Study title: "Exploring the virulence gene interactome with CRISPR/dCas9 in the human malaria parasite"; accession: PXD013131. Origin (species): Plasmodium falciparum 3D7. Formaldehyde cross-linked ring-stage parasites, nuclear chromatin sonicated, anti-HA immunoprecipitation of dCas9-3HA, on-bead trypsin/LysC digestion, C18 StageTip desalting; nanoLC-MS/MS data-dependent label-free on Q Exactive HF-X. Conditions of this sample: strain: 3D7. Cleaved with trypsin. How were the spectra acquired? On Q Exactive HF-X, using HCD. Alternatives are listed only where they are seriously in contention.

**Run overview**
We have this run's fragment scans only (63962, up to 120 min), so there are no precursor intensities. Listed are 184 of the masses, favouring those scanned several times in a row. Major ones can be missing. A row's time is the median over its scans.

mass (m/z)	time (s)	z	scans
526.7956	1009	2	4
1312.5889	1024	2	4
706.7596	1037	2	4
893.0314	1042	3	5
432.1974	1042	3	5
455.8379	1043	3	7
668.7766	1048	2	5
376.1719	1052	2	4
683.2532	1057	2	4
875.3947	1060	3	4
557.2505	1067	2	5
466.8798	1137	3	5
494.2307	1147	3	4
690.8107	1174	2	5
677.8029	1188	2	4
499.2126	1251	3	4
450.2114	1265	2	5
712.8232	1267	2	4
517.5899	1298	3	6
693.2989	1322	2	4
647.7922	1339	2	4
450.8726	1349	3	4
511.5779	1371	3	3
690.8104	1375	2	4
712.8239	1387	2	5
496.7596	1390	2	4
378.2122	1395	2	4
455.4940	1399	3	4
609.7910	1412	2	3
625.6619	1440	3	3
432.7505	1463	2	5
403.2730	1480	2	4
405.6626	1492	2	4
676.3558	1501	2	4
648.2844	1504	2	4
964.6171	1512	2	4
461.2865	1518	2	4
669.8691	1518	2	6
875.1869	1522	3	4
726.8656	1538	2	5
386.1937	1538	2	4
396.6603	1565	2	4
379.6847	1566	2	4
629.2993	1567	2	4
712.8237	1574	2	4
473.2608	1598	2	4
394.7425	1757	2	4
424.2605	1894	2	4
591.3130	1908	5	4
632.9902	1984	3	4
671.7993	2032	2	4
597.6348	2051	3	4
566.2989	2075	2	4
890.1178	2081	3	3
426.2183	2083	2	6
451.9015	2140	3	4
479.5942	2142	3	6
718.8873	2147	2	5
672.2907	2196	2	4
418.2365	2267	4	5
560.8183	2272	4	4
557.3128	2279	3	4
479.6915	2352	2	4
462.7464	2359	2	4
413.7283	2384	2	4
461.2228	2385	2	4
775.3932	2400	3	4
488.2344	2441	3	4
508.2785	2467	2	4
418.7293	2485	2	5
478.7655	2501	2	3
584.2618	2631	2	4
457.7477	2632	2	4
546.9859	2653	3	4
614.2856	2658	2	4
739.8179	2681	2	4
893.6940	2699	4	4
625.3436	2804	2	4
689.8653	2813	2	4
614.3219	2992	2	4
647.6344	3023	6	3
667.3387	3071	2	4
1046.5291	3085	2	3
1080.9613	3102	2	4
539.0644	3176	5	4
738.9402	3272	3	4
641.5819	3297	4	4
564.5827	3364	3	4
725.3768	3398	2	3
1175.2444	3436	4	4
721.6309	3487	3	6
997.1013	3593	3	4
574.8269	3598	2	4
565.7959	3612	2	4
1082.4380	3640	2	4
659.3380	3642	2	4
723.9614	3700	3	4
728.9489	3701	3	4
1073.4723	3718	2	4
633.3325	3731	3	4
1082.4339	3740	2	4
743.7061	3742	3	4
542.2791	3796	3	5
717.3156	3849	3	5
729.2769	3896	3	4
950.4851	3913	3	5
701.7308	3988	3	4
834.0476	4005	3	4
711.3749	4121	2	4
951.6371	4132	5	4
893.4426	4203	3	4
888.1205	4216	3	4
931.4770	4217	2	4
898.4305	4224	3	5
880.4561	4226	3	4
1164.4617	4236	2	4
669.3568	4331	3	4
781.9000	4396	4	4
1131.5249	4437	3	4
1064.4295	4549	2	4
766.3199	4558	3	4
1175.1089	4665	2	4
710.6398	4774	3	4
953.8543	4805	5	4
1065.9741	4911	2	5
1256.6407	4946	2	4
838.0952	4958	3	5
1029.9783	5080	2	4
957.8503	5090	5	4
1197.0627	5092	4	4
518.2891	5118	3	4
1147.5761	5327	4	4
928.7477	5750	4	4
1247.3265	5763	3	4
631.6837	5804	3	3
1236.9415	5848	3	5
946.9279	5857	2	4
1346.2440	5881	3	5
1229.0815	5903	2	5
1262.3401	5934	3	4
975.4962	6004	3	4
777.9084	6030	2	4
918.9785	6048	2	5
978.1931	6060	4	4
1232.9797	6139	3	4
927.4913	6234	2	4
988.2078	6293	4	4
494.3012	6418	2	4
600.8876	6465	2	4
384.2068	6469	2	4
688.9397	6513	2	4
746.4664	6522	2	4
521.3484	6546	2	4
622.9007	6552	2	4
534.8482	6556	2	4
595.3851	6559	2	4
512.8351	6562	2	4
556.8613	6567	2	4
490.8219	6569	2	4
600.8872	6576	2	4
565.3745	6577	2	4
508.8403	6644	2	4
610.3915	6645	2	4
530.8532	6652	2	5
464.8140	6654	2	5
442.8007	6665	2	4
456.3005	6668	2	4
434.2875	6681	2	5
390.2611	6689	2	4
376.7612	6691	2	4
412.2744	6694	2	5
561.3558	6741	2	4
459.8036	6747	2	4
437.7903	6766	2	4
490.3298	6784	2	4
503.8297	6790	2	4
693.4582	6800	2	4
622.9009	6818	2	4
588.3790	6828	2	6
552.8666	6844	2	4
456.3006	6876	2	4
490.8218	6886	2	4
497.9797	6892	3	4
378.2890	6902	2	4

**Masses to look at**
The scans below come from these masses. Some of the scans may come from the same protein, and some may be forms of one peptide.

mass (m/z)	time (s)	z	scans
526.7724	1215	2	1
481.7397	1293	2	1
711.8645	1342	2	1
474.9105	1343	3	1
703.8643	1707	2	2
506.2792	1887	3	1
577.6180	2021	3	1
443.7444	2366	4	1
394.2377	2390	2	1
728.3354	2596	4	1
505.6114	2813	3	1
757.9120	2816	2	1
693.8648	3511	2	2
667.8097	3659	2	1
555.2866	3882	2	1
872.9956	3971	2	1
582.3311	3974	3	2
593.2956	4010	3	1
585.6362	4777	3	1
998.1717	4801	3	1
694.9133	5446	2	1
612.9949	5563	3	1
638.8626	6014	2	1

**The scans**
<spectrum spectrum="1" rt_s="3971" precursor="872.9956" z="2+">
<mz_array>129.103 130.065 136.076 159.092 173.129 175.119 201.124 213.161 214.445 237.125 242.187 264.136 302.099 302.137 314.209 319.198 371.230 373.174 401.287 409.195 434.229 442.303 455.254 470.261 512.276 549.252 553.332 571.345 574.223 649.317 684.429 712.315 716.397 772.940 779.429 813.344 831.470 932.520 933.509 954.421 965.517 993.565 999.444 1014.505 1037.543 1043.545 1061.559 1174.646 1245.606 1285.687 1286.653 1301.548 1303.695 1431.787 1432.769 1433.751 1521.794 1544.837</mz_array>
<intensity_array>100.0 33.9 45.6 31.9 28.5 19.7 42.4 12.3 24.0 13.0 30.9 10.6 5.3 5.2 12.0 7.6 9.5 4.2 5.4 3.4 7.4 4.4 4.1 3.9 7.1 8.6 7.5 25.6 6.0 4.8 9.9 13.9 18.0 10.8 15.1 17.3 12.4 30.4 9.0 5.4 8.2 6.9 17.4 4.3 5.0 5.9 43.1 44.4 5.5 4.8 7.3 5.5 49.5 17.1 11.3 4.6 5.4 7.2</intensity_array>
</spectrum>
Rank 1: SILKEIETNTNTLIR
How sure: 99%
Matched peaks: a2 (173.129); y1 (175.119); b2 (201.124); int. LK (242.187); b3 (314.209); int. LKE (371.230); y3 (401.287); b4 (442.303); b5-H2O (553.332); b5 (571.345); b6 (684.429); y12++ (716.397); y13++ (772.940); y7 (831.470); y8 (932.520); y9-H2O (1043.545); y9 (1061.559); y10 (1174.646); y11-H2O (1285.687); y11-NH3 (1286.653); y11 (1303.695); y12 (1431.787)

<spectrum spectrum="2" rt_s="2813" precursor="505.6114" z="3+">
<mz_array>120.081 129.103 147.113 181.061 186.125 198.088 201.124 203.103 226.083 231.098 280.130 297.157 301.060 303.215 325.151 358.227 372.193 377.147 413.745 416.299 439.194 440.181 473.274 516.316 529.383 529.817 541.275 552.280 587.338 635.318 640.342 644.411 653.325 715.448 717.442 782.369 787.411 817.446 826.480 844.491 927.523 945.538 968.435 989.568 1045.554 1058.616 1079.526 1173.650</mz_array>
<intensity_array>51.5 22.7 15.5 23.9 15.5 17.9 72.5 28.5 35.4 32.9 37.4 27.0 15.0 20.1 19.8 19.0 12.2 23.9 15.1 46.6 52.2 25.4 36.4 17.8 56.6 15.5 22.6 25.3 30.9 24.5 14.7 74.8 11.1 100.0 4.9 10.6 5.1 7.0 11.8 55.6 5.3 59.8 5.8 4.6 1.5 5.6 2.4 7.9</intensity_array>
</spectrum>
Rank 1: QNVDITEADIIRK
How sure: 99%
Matched peaks: y1-H2O (129.103); y1 (147.113); int. TE-CO (203.103); b2-NH3 (226.083); int. TE (231.098); y2 (303.215); b3-NH3 (325.151); y6++ (358.227); y7-H2O++ (413.745); y3 (416.299); b4-H2O (439.194); b4-NH3 (440.181); y8++ (473.274); y4 (529.383); y9++ (529.817); b5-H2O (552.280); y5 (644.411); b6-H2O (653.325); y6 (715.448); b7-H2O (782.369); y7-H2O (826.480); y7 (844.491); y8-H2O (927.523); y8 (945.538); b9-H2O (968.435); y9 (1058.616); y10 (1173.650)

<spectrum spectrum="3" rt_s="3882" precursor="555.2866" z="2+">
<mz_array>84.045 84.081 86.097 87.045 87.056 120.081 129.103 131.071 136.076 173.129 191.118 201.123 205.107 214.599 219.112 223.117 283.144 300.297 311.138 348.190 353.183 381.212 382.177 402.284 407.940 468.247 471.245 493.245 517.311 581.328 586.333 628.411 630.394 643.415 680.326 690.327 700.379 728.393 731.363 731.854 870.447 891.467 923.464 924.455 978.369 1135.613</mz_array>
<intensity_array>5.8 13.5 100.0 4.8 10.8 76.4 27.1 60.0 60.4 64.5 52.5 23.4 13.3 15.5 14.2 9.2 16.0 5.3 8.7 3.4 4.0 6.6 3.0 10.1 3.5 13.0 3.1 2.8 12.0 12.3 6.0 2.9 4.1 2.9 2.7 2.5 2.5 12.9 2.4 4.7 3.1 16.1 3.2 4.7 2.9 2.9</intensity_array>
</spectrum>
Rank 1: AFYFISYAK
How sure: 99%
Matched peaks: imm(K-NH3) (84.081); imm(L/I) (86.097); imm(F) (120.081); y1-H2O (129.103); imm(Y) (136.076); a2 (191.118); y2-NH3 (201.123); b2 (219.112); int. FY-CO (283.144); int. FY (311.138); int. FIS (348.190); y3 (381.212); b3 (382.177); y4 (468.247); y5 (581.328); y6 (728.393); y7 (891.467)

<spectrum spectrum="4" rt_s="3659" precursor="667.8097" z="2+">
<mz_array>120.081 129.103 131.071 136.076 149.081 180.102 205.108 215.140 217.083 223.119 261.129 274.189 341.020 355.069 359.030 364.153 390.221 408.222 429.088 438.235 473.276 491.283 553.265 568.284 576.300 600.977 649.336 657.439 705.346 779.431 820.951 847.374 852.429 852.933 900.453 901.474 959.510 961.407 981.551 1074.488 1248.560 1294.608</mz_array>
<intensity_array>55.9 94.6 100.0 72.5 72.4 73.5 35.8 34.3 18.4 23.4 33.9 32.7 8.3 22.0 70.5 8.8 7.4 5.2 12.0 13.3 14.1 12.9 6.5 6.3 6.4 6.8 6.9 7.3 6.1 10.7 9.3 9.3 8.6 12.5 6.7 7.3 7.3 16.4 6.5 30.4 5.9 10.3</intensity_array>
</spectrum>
Rank 1: IM[Oxidation]LNMYDGSFK
How sure: 99%
Matched peaks: imm(F) (120.081); y1-H2O (129.103); imm(Y) (136.076); b2 (261.129); y4 (438.235); y5 (553.265); y7 (847.374); y8 (961.407); y9 (1074.488)

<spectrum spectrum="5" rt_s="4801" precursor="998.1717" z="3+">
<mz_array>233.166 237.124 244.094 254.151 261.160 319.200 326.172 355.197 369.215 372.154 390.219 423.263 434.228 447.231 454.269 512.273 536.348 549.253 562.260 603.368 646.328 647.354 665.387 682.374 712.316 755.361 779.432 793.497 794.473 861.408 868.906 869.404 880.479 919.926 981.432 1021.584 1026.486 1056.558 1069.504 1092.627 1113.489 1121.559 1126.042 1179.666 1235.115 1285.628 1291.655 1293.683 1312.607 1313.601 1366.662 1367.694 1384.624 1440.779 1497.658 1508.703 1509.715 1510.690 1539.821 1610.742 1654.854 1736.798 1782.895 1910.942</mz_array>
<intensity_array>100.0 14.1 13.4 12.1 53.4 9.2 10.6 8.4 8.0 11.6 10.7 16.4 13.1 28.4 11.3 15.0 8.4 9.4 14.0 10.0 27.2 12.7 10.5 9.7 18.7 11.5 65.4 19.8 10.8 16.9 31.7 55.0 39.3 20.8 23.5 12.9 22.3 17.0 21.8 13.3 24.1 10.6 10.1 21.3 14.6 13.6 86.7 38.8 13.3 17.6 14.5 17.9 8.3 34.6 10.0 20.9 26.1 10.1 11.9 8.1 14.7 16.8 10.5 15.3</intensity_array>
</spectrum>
Rank 1: FIYTNNETVQQDVFNSADIKELYLK
How sure: 99%
Matched peaks: a2 (233.166); b2 (261.160); int. QQD (372.154); y3 (423.263); y4 (536.348); y11++ (647.354); y5 (665.387); y6 (793.497); y8 (1021.584); y9 (1092.627); y10 (1179.666); b22++ (1285.628); y11 (1293.683); y23++ (1366.662); y12 (1440.779); y13 (1539.821); y14 (1654.854); y15 (1782.895)

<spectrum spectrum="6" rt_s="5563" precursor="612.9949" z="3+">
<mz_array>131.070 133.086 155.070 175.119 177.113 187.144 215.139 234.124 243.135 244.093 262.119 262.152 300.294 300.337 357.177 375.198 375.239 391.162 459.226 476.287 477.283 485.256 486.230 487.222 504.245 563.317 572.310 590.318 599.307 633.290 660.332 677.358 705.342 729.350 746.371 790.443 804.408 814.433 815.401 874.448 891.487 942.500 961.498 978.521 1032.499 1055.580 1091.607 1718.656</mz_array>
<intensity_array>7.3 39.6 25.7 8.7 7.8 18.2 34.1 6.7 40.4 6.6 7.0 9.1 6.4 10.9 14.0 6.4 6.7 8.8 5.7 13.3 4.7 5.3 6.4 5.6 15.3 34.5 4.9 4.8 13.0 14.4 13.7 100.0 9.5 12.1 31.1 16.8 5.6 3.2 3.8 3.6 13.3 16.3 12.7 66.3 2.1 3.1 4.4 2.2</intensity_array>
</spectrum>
Rank 1: IEIENFISTINSTISR
How sure: 99%
Matched peaks: y1 (175.119); a2 (215.139); int. NF-CO (234.124); b2 (243.135); int. EN (244.093); int. NF (262.119); y2 (262.152); int. IEN (357.177); y3 (375.239); int. ENF (391.162); y4 (476.287); b4 (485.256); int. IENF (504.245); y5 (563.317); b5 (599.307); y6-NH3 (660.332); y6 (677.358); b6-NH3 (729.350); b6 (746.371); y7 (790.443); y8 (891.487); y9-NH3 (961.498); y9 (978.521); y10 (1091.607)

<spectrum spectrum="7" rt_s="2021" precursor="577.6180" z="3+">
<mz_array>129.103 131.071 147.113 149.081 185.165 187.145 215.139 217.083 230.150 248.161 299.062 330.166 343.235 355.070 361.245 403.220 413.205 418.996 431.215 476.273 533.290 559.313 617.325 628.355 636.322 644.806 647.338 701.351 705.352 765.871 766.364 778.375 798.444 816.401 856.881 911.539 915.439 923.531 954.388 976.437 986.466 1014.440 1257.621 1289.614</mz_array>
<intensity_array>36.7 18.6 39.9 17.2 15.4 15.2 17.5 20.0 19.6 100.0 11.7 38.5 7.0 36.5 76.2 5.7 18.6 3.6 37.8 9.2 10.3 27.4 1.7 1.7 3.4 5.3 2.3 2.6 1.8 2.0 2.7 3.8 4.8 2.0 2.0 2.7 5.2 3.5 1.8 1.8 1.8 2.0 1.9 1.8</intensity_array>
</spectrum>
Rank 1: VTELTSNAHMNGSIQ[Deamidated]K
How sure: 95%
Matched peaks: y1-H2O (129.103); y1 (147.113); b3 (330.166); y4 (476.273); y5 (533.290); y12++ (644.806); y6 (647.338); y13++ (701.351); y14++ (765.871); y7 (778.375); b8 (816.401); y8 (915.439); y9 (986.466)

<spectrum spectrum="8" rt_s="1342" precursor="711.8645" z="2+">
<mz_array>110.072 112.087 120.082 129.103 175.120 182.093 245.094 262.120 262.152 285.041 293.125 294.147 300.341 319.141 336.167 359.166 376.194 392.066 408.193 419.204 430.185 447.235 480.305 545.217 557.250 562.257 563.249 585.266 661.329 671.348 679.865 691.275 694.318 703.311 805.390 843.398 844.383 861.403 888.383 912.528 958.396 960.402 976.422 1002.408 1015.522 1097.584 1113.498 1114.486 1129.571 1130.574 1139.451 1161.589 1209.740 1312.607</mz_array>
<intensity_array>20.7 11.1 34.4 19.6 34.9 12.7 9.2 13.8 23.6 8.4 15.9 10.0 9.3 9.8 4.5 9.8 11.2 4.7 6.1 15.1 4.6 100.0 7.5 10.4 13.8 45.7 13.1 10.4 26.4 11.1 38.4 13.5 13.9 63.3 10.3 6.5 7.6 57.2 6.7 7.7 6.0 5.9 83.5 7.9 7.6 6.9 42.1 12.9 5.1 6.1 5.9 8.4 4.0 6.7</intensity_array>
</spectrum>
Rank 1: FNGQTTRPINM[Oxidation]K
How sure: 90%
Matched peaks: imm(R-NH3) (112.087); imm(F) (120.082); y1-H2O (129.103); b2-NH3 (245.094); b2 (262.120); y2 (294.147); b3 (319.141); y3 (408.193); p-CH4SO++ (679.865); b7 (805.390); y8-CH4SO (912.528); b9 (1015.522); b10 (1129.571); b10 iso1 (1130.574); y10 (1161.589)

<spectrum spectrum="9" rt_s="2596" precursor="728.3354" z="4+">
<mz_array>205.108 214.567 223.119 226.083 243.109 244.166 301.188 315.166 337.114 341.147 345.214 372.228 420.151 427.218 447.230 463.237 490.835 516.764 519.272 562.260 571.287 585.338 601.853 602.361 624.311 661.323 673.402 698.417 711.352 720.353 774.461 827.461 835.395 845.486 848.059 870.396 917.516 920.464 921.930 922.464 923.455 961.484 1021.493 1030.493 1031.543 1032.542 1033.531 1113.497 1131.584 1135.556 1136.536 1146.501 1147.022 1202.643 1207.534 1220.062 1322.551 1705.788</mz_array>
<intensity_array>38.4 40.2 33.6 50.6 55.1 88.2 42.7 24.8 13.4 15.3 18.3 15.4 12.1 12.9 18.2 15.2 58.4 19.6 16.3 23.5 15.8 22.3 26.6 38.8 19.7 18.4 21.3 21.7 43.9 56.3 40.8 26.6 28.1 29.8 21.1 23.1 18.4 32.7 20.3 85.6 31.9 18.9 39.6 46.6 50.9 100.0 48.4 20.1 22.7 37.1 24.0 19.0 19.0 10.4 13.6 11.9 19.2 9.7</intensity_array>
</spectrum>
Rank 1: NQQTFFSNTHNENNVNTHQYFTPK
How sure: 90%
Matched peaks: b2-NH3 (226.083); b2 (243.109); y2 (244.166); int. VNT (315.166); y3 (345.214); y7 (920.464); y15++ (921.930); y9 (1135.556); y20++ (1220.062); y14 (1705.788)
Probable second peptide in the scan: NHKEEM[Oxidation]SQLTGQNSGDVNVEINVAPGK, 4+, precursor 728.60. Ions: y3 (301.188); y6 (585.338); y7 (698.417); y8 (827.461); b9 (1113.497)

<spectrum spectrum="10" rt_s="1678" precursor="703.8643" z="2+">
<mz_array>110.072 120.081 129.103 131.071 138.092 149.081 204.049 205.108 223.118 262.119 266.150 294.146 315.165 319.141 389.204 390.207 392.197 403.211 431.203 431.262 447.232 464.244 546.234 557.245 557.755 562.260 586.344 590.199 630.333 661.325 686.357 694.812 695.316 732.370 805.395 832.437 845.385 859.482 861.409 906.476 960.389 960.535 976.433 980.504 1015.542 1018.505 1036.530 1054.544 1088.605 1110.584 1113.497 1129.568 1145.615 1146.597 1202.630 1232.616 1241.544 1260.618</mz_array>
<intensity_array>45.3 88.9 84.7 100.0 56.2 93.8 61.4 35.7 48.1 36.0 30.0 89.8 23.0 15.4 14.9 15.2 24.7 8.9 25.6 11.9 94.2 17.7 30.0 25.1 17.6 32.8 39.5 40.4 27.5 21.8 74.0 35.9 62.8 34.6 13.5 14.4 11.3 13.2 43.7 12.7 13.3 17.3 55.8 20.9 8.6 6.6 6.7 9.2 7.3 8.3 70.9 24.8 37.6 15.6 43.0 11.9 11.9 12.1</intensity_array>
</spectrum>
Compared with scan 8, this peptide measures about 16.00 Da lighter. Recurring here: scan 8's b2, b3, b7, b9 and b10. Shifted by that mass: that scan's y3 to 392.197.
Rank 1: FNGQTTRPINMK
How sure: 99%
Matched peaks: imm(F) (120.081); y1-H2O (129.103); b2 (262.119); b3 (319.141); y3 (392.197); y11++ (630.333); b7 (805.395); y7 (859.482); y8 (960.535); b9 (1015.542); y9 (1088.605); b10 (1129.568); y10 (1145.615); a11 (1232.616); b11 (1260.618)

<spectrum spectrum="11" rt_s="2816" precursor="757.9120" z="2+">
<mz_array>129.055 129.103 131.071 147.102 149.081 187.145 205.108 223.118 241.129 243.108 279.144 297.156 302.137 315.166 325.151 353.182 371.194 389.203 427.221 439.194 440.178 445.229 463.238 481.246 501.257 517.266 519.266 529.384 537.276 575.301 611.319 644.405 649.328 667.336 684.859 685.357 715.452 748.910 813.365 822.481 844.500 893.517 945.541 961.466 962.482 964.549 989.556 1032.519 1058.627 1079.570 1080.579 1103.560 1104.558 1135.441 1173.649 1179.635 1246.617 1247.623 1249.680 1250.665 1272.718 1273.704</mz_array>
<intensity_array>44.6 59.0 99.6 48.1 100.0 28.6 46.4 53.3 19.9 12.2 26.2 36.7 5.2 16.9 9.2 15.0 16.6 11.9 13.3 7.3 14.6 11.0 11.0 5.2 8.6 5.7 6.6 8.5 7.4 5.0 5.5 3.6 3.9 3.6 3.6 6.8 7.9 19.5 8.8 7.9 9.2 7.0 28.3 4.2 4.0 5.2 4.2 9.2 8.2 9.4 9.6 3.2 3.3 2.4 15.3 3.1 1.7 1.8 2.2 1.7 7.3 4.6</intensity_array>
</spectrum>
The same neutral mass as scan 2, at another charge and at about the same time. The peaks in common include scan 2's y4, y5, y6, y7, y8, y9 and y10.
Rank 1: QNVDITEADIIRK
How sure: 99%
Matched peaks: y1-H2O (129.103); b2 (243.108); b3-NH3 (325.151); b4-H2O (439.194); b4-NH3 (440.178); y4 (529.384); y5 (644.405); b12++ (684.859); y12-NH3++ (685.357); y6 (715.452); p-H2O++ (748.910); y7 (844.500); y8 (945.541); y9 (1058.627); y10 (1173.649); y11 (1272.718)

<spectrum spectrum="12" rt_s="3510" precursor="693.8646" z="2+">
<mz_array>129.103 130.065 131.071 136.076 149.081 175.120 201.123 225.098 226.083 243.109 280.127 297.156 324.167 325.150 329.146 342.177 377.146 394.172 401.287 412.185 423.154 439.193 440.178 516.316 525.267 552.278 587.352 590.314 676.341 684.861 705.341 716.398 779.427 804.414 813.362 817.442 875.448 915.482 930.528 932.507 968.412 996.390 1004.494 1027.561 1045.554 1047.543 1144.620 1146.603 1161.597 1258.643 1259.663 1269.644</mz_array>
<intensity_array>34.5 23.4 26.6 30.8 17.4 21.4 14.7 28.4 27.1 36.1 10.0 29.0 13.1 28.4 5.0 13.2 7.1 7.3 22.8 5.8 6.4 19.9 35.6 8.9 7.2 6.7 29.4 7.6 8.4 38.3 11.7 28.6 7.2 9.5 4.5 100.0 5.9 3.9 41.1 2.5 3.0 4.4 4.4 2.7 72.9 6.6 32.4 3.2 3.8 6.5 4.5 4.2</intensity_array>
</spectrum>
Compared with scan 11, the neutral mass is about 128.09 Da lighter. The peaks in common include that scan's b2. Shifted by that mass: scan 11's y4 to 401.287 (y3 here), y5 to 516.316 (y4 here), y6 to 587.352 (y5 here), y7 to 716.398 (y6 here), y8 to 817.442 (y7 here).
Rank 1: QNVDITEADIIR
How sure: 99%
Matched peaks: y1 (175.120); b2-H2O (225.098); b2-NH3 (226.083); b2 (243.109); b3-H2O (324.167); b3-NH3 (325.150); int. NVD (329.146); b3 (342.177); y3 (401.287); b4-H2O (439.193); b4-NH3 (440.178); y4 (516.316); b5-H2O (552.278); y5 (587.352); p-H2O++ (684.861); y6 (716.398); y7 (817.442); y8 (930.528); y9 (1045.554); y10 (1144.620)

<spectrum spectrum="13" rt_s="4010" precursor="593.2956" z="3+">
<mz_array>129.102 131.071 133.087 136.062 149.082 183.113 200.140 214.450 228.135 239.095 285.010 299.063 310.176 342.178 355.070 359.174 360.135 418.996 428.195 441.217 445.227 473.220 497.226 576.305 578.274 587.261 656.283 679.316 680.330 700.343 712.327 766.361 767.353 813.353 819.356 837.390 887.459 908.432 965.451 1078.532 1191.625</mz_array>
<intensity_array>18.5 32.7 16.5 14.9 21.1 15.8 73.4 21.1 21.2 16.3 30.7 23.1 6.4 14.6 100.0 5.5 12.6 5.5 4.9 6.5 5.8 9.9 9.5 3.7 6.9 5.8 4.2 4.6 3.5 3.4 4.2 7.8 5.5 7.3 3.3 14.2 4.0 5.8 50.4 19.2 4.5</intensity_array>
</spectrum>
Rank 1: NLMNNLLGAASTHMYK
How sure: 99%
Matched peaks: y1-H2O (129.102); a2 (200.140); b2 (228.135); y2 (310.176); int. NNL (342.178); b3 (359.174); int. MNN (360.135); y3 (441.217); a4 (445.227); b4 (473.220); y4 (578.274); b5 (587.261); y5 (679.316); b6 (700.343); y6 (766.361); y14-NH3++ (767.353); y7 (837.390); y8 (908.432); y9 (965.451); y10 (1078.532); y11 (1191.625)

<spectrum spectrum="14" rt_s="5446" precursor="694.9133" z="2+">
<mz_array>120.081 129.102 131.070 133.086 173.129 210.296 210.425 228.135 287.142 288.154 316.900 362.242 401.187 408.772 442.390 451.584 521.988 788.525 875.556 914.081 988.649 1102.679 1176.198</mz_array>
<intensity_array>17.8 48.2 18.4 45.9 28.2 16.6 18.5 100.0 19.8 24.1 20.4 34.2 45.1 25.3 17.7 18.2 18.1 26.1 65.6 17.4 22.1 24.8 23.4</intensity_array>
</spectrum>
Rank 1: [Acetyl]-MLNLSSLLISKK
How sure: 90%
Matched peaks: y1-H2O (129.102); b2 (287.142); int. LSS (288.154); y3 (362.242); b3 (401.187); y7 (788.525); y8 (875.556); y9 (988.649); y10 (1102.679)

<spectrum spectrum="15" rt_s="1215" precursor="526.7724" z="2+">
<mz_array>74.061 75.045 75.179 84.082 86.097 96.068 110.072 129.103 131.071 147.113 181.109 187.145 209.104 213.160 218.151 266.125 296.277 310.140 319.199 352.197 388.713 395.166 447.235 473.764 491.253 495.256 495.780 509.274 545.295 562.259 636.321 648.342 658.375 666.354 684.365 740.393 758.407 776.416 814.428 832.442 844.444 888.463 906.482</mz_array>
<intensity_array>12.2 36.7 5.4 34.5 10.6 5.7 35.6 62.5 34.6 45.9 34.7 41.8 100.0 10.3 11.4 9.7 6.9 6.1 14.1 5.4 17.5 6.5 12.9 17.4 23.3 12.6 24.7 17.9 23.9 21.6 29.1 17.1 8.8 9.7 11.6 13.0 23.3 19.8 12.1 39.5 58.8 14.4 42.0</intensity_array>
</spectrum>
Rank 1: AHGELPETAK
How sure: 99%
Matched peaks: imm(T) (74.061); imm(K-NH3) (84.082); imm(L/I) (86.097); imm(H) (110.072); y1-H2O (129.103); y1 (147.113); a2 (181.109); b2 (209.104); y2 (218.151); b3 (266.125); y3 (319.199); b4 (395.166); y9++ (491.253); y5 (545.295); y6 (658.375); y8 (844.444)

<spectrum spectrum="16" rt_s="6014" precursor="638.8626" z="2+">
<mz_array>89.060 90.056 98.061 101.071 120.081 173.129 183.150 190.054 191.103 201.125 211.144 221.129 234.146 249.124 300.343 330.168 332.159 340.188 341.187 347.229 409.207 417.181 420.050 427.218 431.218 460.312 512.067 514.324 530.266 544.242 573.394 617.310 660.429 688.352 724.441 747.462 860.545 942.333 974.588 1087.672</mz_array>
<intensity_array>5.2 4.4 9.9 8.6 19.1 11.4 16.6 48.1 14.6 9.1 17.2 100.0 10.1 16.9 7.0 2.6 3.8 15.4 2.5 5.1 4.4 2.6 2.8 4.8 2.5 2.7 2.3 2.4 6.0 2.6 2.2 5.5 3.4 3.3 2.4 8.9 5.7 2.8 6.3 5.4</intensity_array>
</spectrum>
Rank 1: [Acetyl]-M[Oxidation]LNLSSLLISK
How sure: 99%
Matched peaks: b1 (190.054); y2 (234.146); y3 (347.229); b3 (417.181); y4 (460.312); b4 (530.266); y5 (573.394); y6 (660.429); y7 (747.462); y8 (860.545); y9 (974.588); y10 (1087.672)

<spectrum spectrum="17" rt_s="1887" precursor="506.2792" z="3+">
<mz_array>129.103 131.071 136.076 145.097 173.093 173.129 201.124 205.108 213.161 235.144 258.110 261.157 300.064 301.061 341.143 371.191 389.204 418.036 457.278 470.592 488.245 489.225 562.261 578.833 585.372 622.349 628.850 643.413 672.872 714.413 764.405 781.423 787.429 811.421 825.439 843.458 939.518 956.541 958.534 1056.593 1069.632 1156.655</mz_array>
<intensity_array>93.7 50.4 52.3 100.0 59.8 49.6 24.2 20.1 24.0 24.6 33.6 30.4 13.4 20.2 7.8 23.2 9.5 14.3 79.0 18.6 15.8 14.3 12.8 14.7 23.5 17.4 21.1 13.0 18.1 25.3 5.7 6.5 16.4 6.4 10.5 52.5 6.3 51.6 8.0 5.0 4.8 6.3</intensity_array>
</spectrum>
Rank 1: ATTSSILEEKPVNK
How sure: 99%
Matched peaks: y1-H2O (129.103); a2 (145.097); b2 (173.093); int. SI-CO (173.129); int. SI (201.124); y2 (261.157); int. TSSI (389.204); y4 (457.278); y10++ (578.833); y5 (585.372); y11++ (622.349); b12++ (628.850); y12++ (672.872); y6 (714.413); y7-H2O (825.439); y7 (843.458); y8-NH3 (939.518); y8 (956.541); y9 (1069.632); y10 (1156.655)

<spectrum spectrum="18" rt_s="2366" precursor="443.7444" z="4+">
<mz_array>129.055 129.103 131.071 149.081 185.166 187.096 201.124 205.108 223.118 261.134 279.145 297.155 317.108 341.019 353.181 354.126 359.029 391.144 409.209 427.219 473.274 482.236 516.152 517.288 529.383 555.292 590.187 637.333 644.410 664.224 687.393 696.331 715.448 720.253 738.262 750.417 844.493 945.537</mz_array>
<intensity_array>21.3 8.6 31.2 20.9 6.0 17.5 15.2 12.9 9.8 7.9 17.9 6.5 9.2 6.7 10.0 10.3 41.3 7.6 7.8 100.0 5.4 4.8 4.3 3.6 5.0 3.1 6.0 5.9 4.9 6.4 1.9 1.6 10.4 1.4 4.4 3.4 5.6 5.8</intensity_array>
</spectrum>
Against scan 2, the neutral mass is about 257.14 Da heavier. Recurring here: scan 2's y4, y5, y6, y7, y8 and y8++.
Rank 1: EKQNVDITEADIIRK
How sure: 90%
Matched peaks: y1-H2O (129.103); y8++ (473.274); b4-H2O (482.236); y4 (529.383); y5 (644.410); b6-H2O (696.331); y6 (715.448); y7 (844.493); y8 (945.537)

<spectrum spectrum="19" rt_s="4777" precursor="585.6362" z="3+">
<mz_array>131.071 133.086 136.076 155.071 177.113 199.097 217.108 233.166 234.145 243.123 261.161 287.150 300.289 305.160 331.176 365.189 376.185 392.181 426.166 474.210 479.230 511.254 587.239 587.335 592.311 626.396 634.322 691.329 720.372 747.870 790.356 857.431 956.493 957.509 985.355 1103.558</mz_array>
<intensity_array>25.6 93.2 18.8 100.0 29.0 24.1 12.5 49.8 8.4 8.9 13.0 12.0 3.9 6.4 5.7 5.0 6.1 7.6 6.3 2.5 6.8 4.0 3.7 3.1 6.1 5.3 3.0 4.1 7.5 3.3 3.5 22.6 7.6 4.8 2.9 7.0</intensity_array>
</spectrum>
Rank 1: IFIDYFVHQINMSK
How sure: 99%
Matched peaks: imm(Y) (136.076); a2 (233.166); y2 (234.145); b2 (261.161); y3 (365.189); int. FID (376.185); int. IDY (392.181); int. DYF (426.166); y4 (479.230); y5 (592.311); b5-H2O (634.322); y11++ (691.329); y6 (720.372); y12++ (747.870); y7 (857.431); y8 (956.493); y9 (1103.558)

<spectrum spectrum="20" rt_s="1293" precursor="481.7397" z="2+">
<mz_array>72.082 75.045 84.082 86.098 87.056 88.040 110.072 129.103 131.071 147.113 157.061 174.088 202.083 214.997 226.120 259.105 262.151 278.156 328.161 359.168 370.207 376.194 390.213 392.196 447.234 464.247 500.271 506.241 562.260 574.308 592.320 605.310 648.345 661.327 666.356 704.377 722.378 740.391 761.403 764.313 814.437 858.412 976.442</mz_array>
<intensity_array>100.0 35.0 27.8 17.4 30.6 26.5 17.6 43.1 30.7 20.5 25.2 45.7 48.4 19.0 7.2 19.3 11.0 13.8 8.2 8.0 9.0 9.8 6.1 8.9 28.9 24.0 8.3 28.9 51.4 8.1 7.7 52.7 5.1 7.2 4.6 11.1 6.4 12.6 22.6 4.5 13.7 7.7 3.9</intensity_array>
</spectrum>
Rank 1: NSGVVNNMK
How sure: 99%
Matched peaks: imm(V) (72.082); imm(K-NH3) (84.082); a1 (87.056); y1-H2O (129.103); y1 (147.113); a2 (174.088); b2 (202.083); b3 (259.105); y2 (278.156); int. VNN (328.161); y3 (392.196); y4 (506.241); y5 (605.310); y6 (704.377); y7 (761.403)

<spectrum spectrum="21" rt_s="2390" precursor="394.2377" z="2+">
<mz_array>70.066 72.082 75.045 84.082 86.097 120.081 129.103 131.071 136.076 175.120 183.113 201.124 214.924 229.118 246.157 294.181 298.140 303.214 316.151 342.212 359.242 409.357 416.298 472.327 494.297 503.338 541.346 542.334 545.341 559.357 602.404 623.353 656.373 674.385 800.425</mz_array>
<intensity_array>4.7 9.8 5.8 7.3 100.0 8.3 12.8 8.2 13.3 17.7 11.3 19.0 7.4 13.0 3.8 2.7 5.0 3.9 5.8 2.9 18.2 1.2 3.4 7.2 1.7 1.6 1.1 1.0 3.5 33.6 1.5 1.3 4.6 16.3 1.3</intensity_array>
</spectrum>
Rank 1: LDSILAR
How sure: 99%
Matched peaks: imm(L/I) (86.097); y1 (175.120); a2 (201.124); b2 (229.118); y2 (246.157); b3-H2O (298.140); b3 (316.151); y3-NH3 (342.212); y3 (359.242); y4 (472.327); y5-H2O (541.346); y5-NH3 (542.334); y5 (559.357); y6-H2O (656.373); y6 (674.385)

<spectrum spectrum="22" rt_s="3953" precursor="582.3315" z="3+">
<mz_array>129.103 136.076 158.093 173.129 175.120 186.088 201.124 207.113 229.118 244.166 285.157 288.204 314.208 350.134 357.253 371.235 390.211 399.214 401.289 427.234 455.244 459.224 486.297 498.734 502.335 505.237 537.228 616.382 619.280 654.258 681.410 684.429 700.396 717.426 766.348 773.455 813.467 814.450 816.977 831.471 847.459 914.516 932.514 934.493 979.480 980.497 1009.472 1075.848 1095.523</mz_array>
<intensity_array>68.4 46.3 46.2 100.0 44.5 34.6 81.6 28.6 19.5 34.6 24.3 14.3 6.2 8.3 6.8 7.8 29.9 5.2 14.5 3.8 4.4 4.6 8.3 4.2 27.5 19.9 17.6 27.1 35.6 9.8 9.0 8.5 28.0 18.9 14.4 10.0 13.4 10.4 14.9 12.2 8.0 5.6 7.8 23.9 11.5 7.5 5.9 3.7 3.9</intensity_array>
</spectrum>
The same neutral mass as scan 1, in a different charge state and at about the same time. Recurring here: scan 1's b2, b3, b6, y1, y3, y7 and y8.
Rank 1: SILKEIETNTNTLIR
How sure: 99%
Matched peaks: y1-NH3 (158.093); a2 (173.129); y1 (175.120); b2 (201.124); y2 (288.204); b3 (314.208); y3 (401.289); y4 (502.335); y5 (616.382); b6 (684.429); y6-NH3 (700.396); y6 (717.426); b7 (813.467); y7-NH3 (814.450); y7 (831.471); b8 (914.516); y8 (932.514)

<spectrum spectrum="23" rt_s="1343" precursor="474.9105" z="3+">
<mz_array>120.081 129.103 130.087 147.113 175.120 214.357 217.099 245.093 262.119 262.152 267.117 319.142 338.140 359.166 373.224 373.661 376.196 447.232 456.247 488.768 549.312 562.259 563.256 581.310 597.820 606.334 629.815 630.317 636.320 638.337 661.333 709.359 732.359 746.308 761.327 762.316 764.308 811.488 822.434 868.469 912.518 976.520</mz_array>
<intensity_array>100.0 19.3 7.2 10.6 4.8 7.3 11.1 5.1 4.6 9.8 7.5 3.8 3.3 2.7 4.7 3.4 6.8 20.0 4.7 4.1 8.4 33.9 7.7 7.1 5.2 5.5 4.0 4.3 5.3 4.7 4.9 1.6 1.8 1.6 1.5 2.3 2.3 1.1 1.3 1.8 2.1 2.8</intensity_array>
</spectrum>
Against scan 10, the neutral mass is about 16.00 Da heavier. The peaks in common include that scan's b2 and b3. Shifted by that mass, divided by the ion's charge: that scan's y8 to 976.520, y11++ to 638.337.
Rank 1: FNGQTTRPINM[Oxidation]K
How sure: 90%
Matched peaks: imm(F) (120.081); y1-H2O (129.103); y1-NH3 (130.087); y1 (147.113); b2-NH3 (245.093); b2 (262.119); b3 (319.142); y8++ (488.768); y10-CH4SO++ (549.312); y10++ (581.310); y11-CH4SO++ (606.334); y11++ (638.337); y8 (976.520)

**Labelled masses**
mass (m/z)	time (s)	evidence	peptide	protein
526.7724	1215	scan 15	AHGELPETAK	Eukaryotic translation initiation factor 4C (Q8IHT2)
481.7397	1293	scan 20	NSGVVNNMK	PRE-binding protein (Q8IJS7)
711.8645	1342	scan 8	FNGQTTRPINM[Oxidation]K	PRE-binding protein (Q8IJS7)
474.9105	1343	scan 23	FNGQTTRPINM[Oxidation]K	PRE-binding protein (Q8IJS7)
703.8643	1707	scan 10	FNGQTTRPINMK	PRE-binding protein (Q8IJS7)
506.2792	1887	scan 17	ATTSSILEEKPVNK	PRE-binding protein (Q8IJS7)
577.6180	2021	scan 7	VTELTSNAHMNGSIQ[Deamidated]K	PRE-binding protein (Q8IJS7)
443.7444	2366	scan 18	EKQNVDITEADIIRK	PRE-binding protein (Q8IJS7)
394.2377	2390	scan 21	LDSILAR	PRE-binding protein (Q8IJS7)
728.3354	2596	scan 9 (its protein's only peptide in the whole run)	NQQTFFSNTHNENNVNTHQYFTPK	Nuclear polyadenylated RNA-binding protein NAB2, putative (C6KT67) (rests on one peptide)
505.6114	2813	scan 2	QNVDITEADIIRK	PRE-binding protein (Q8IJS7)
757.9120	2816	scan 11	QNVDITEADIIRK	PRE-binding protein (Q8IJS7)
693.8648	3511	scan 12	QNVDITEADIIR	PRE-binding protein (Q8IJS7)
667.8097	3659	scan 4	IM[Oxidation]LNMYDGSFK	PRE-binding protein (Q8IJS7)
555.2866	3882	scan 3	AFYFISYAK	Eukaryotic translation initiation factor 3 subunit L (C6KSW5)
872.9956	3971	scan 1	SILKEIETNTNTLIR	PRE-binding protein (Q8IJS7)
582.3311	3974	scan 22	SILKEIETNTNTLIR	PRE-binding protein (Q8IJS7)
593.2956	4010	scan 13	NLMNNLLGAASTHMYK	Eukaryotic translation initiation factor 3 subunit L (C6KSW5)
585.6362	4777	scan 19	IFIDYFVHQINMSK	Eukaryotic translation initiation factor 3 subunit L (C6KSW5)
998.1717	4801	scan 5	FIYTNNETVQQDVFNSADIKELYLK	Uncharacterized protein (A0A143ZYW1)
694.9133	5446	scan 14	[Acetyl]-MLNLSSLLISKK	Uncharacterized protein (Q8I2T4)
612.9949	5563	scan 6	IEIENFISTINSTISR	PRE-binding protein (Q8IJS7)
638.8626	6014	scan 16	[Acetyl]-M[Oxidation]LNLSSLLISK	Uncharacterized protein (Q8I2T4)

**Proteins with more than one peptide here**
- Scans 1, 2, 4, 6, 7, 8, 10, 11, 12, 17, 18, 20, 21, 22 and 23: 11 peptides of PRE-binding protein (PF3D7_1011800, Q8IJS7). These scans cover residues 5-27, 49-64, 290-317, 415-429, 538-548, 602-608 and 613-627 of its 1139 residues.
- Scans 3, 13 and 19: 3 peptides of Eukaryotic translation initiation factor 3 subunit L (PF3D7_0612100, C6KSW5). These scans cover residues 428-436 and 522-551 of its 656 residues.
- Scans 14 and 16: 2 peptides of Uncharacterized protein (PF3D7_0921900, Q8I2T4). These scans cover residues 1-12 of its 248 residues.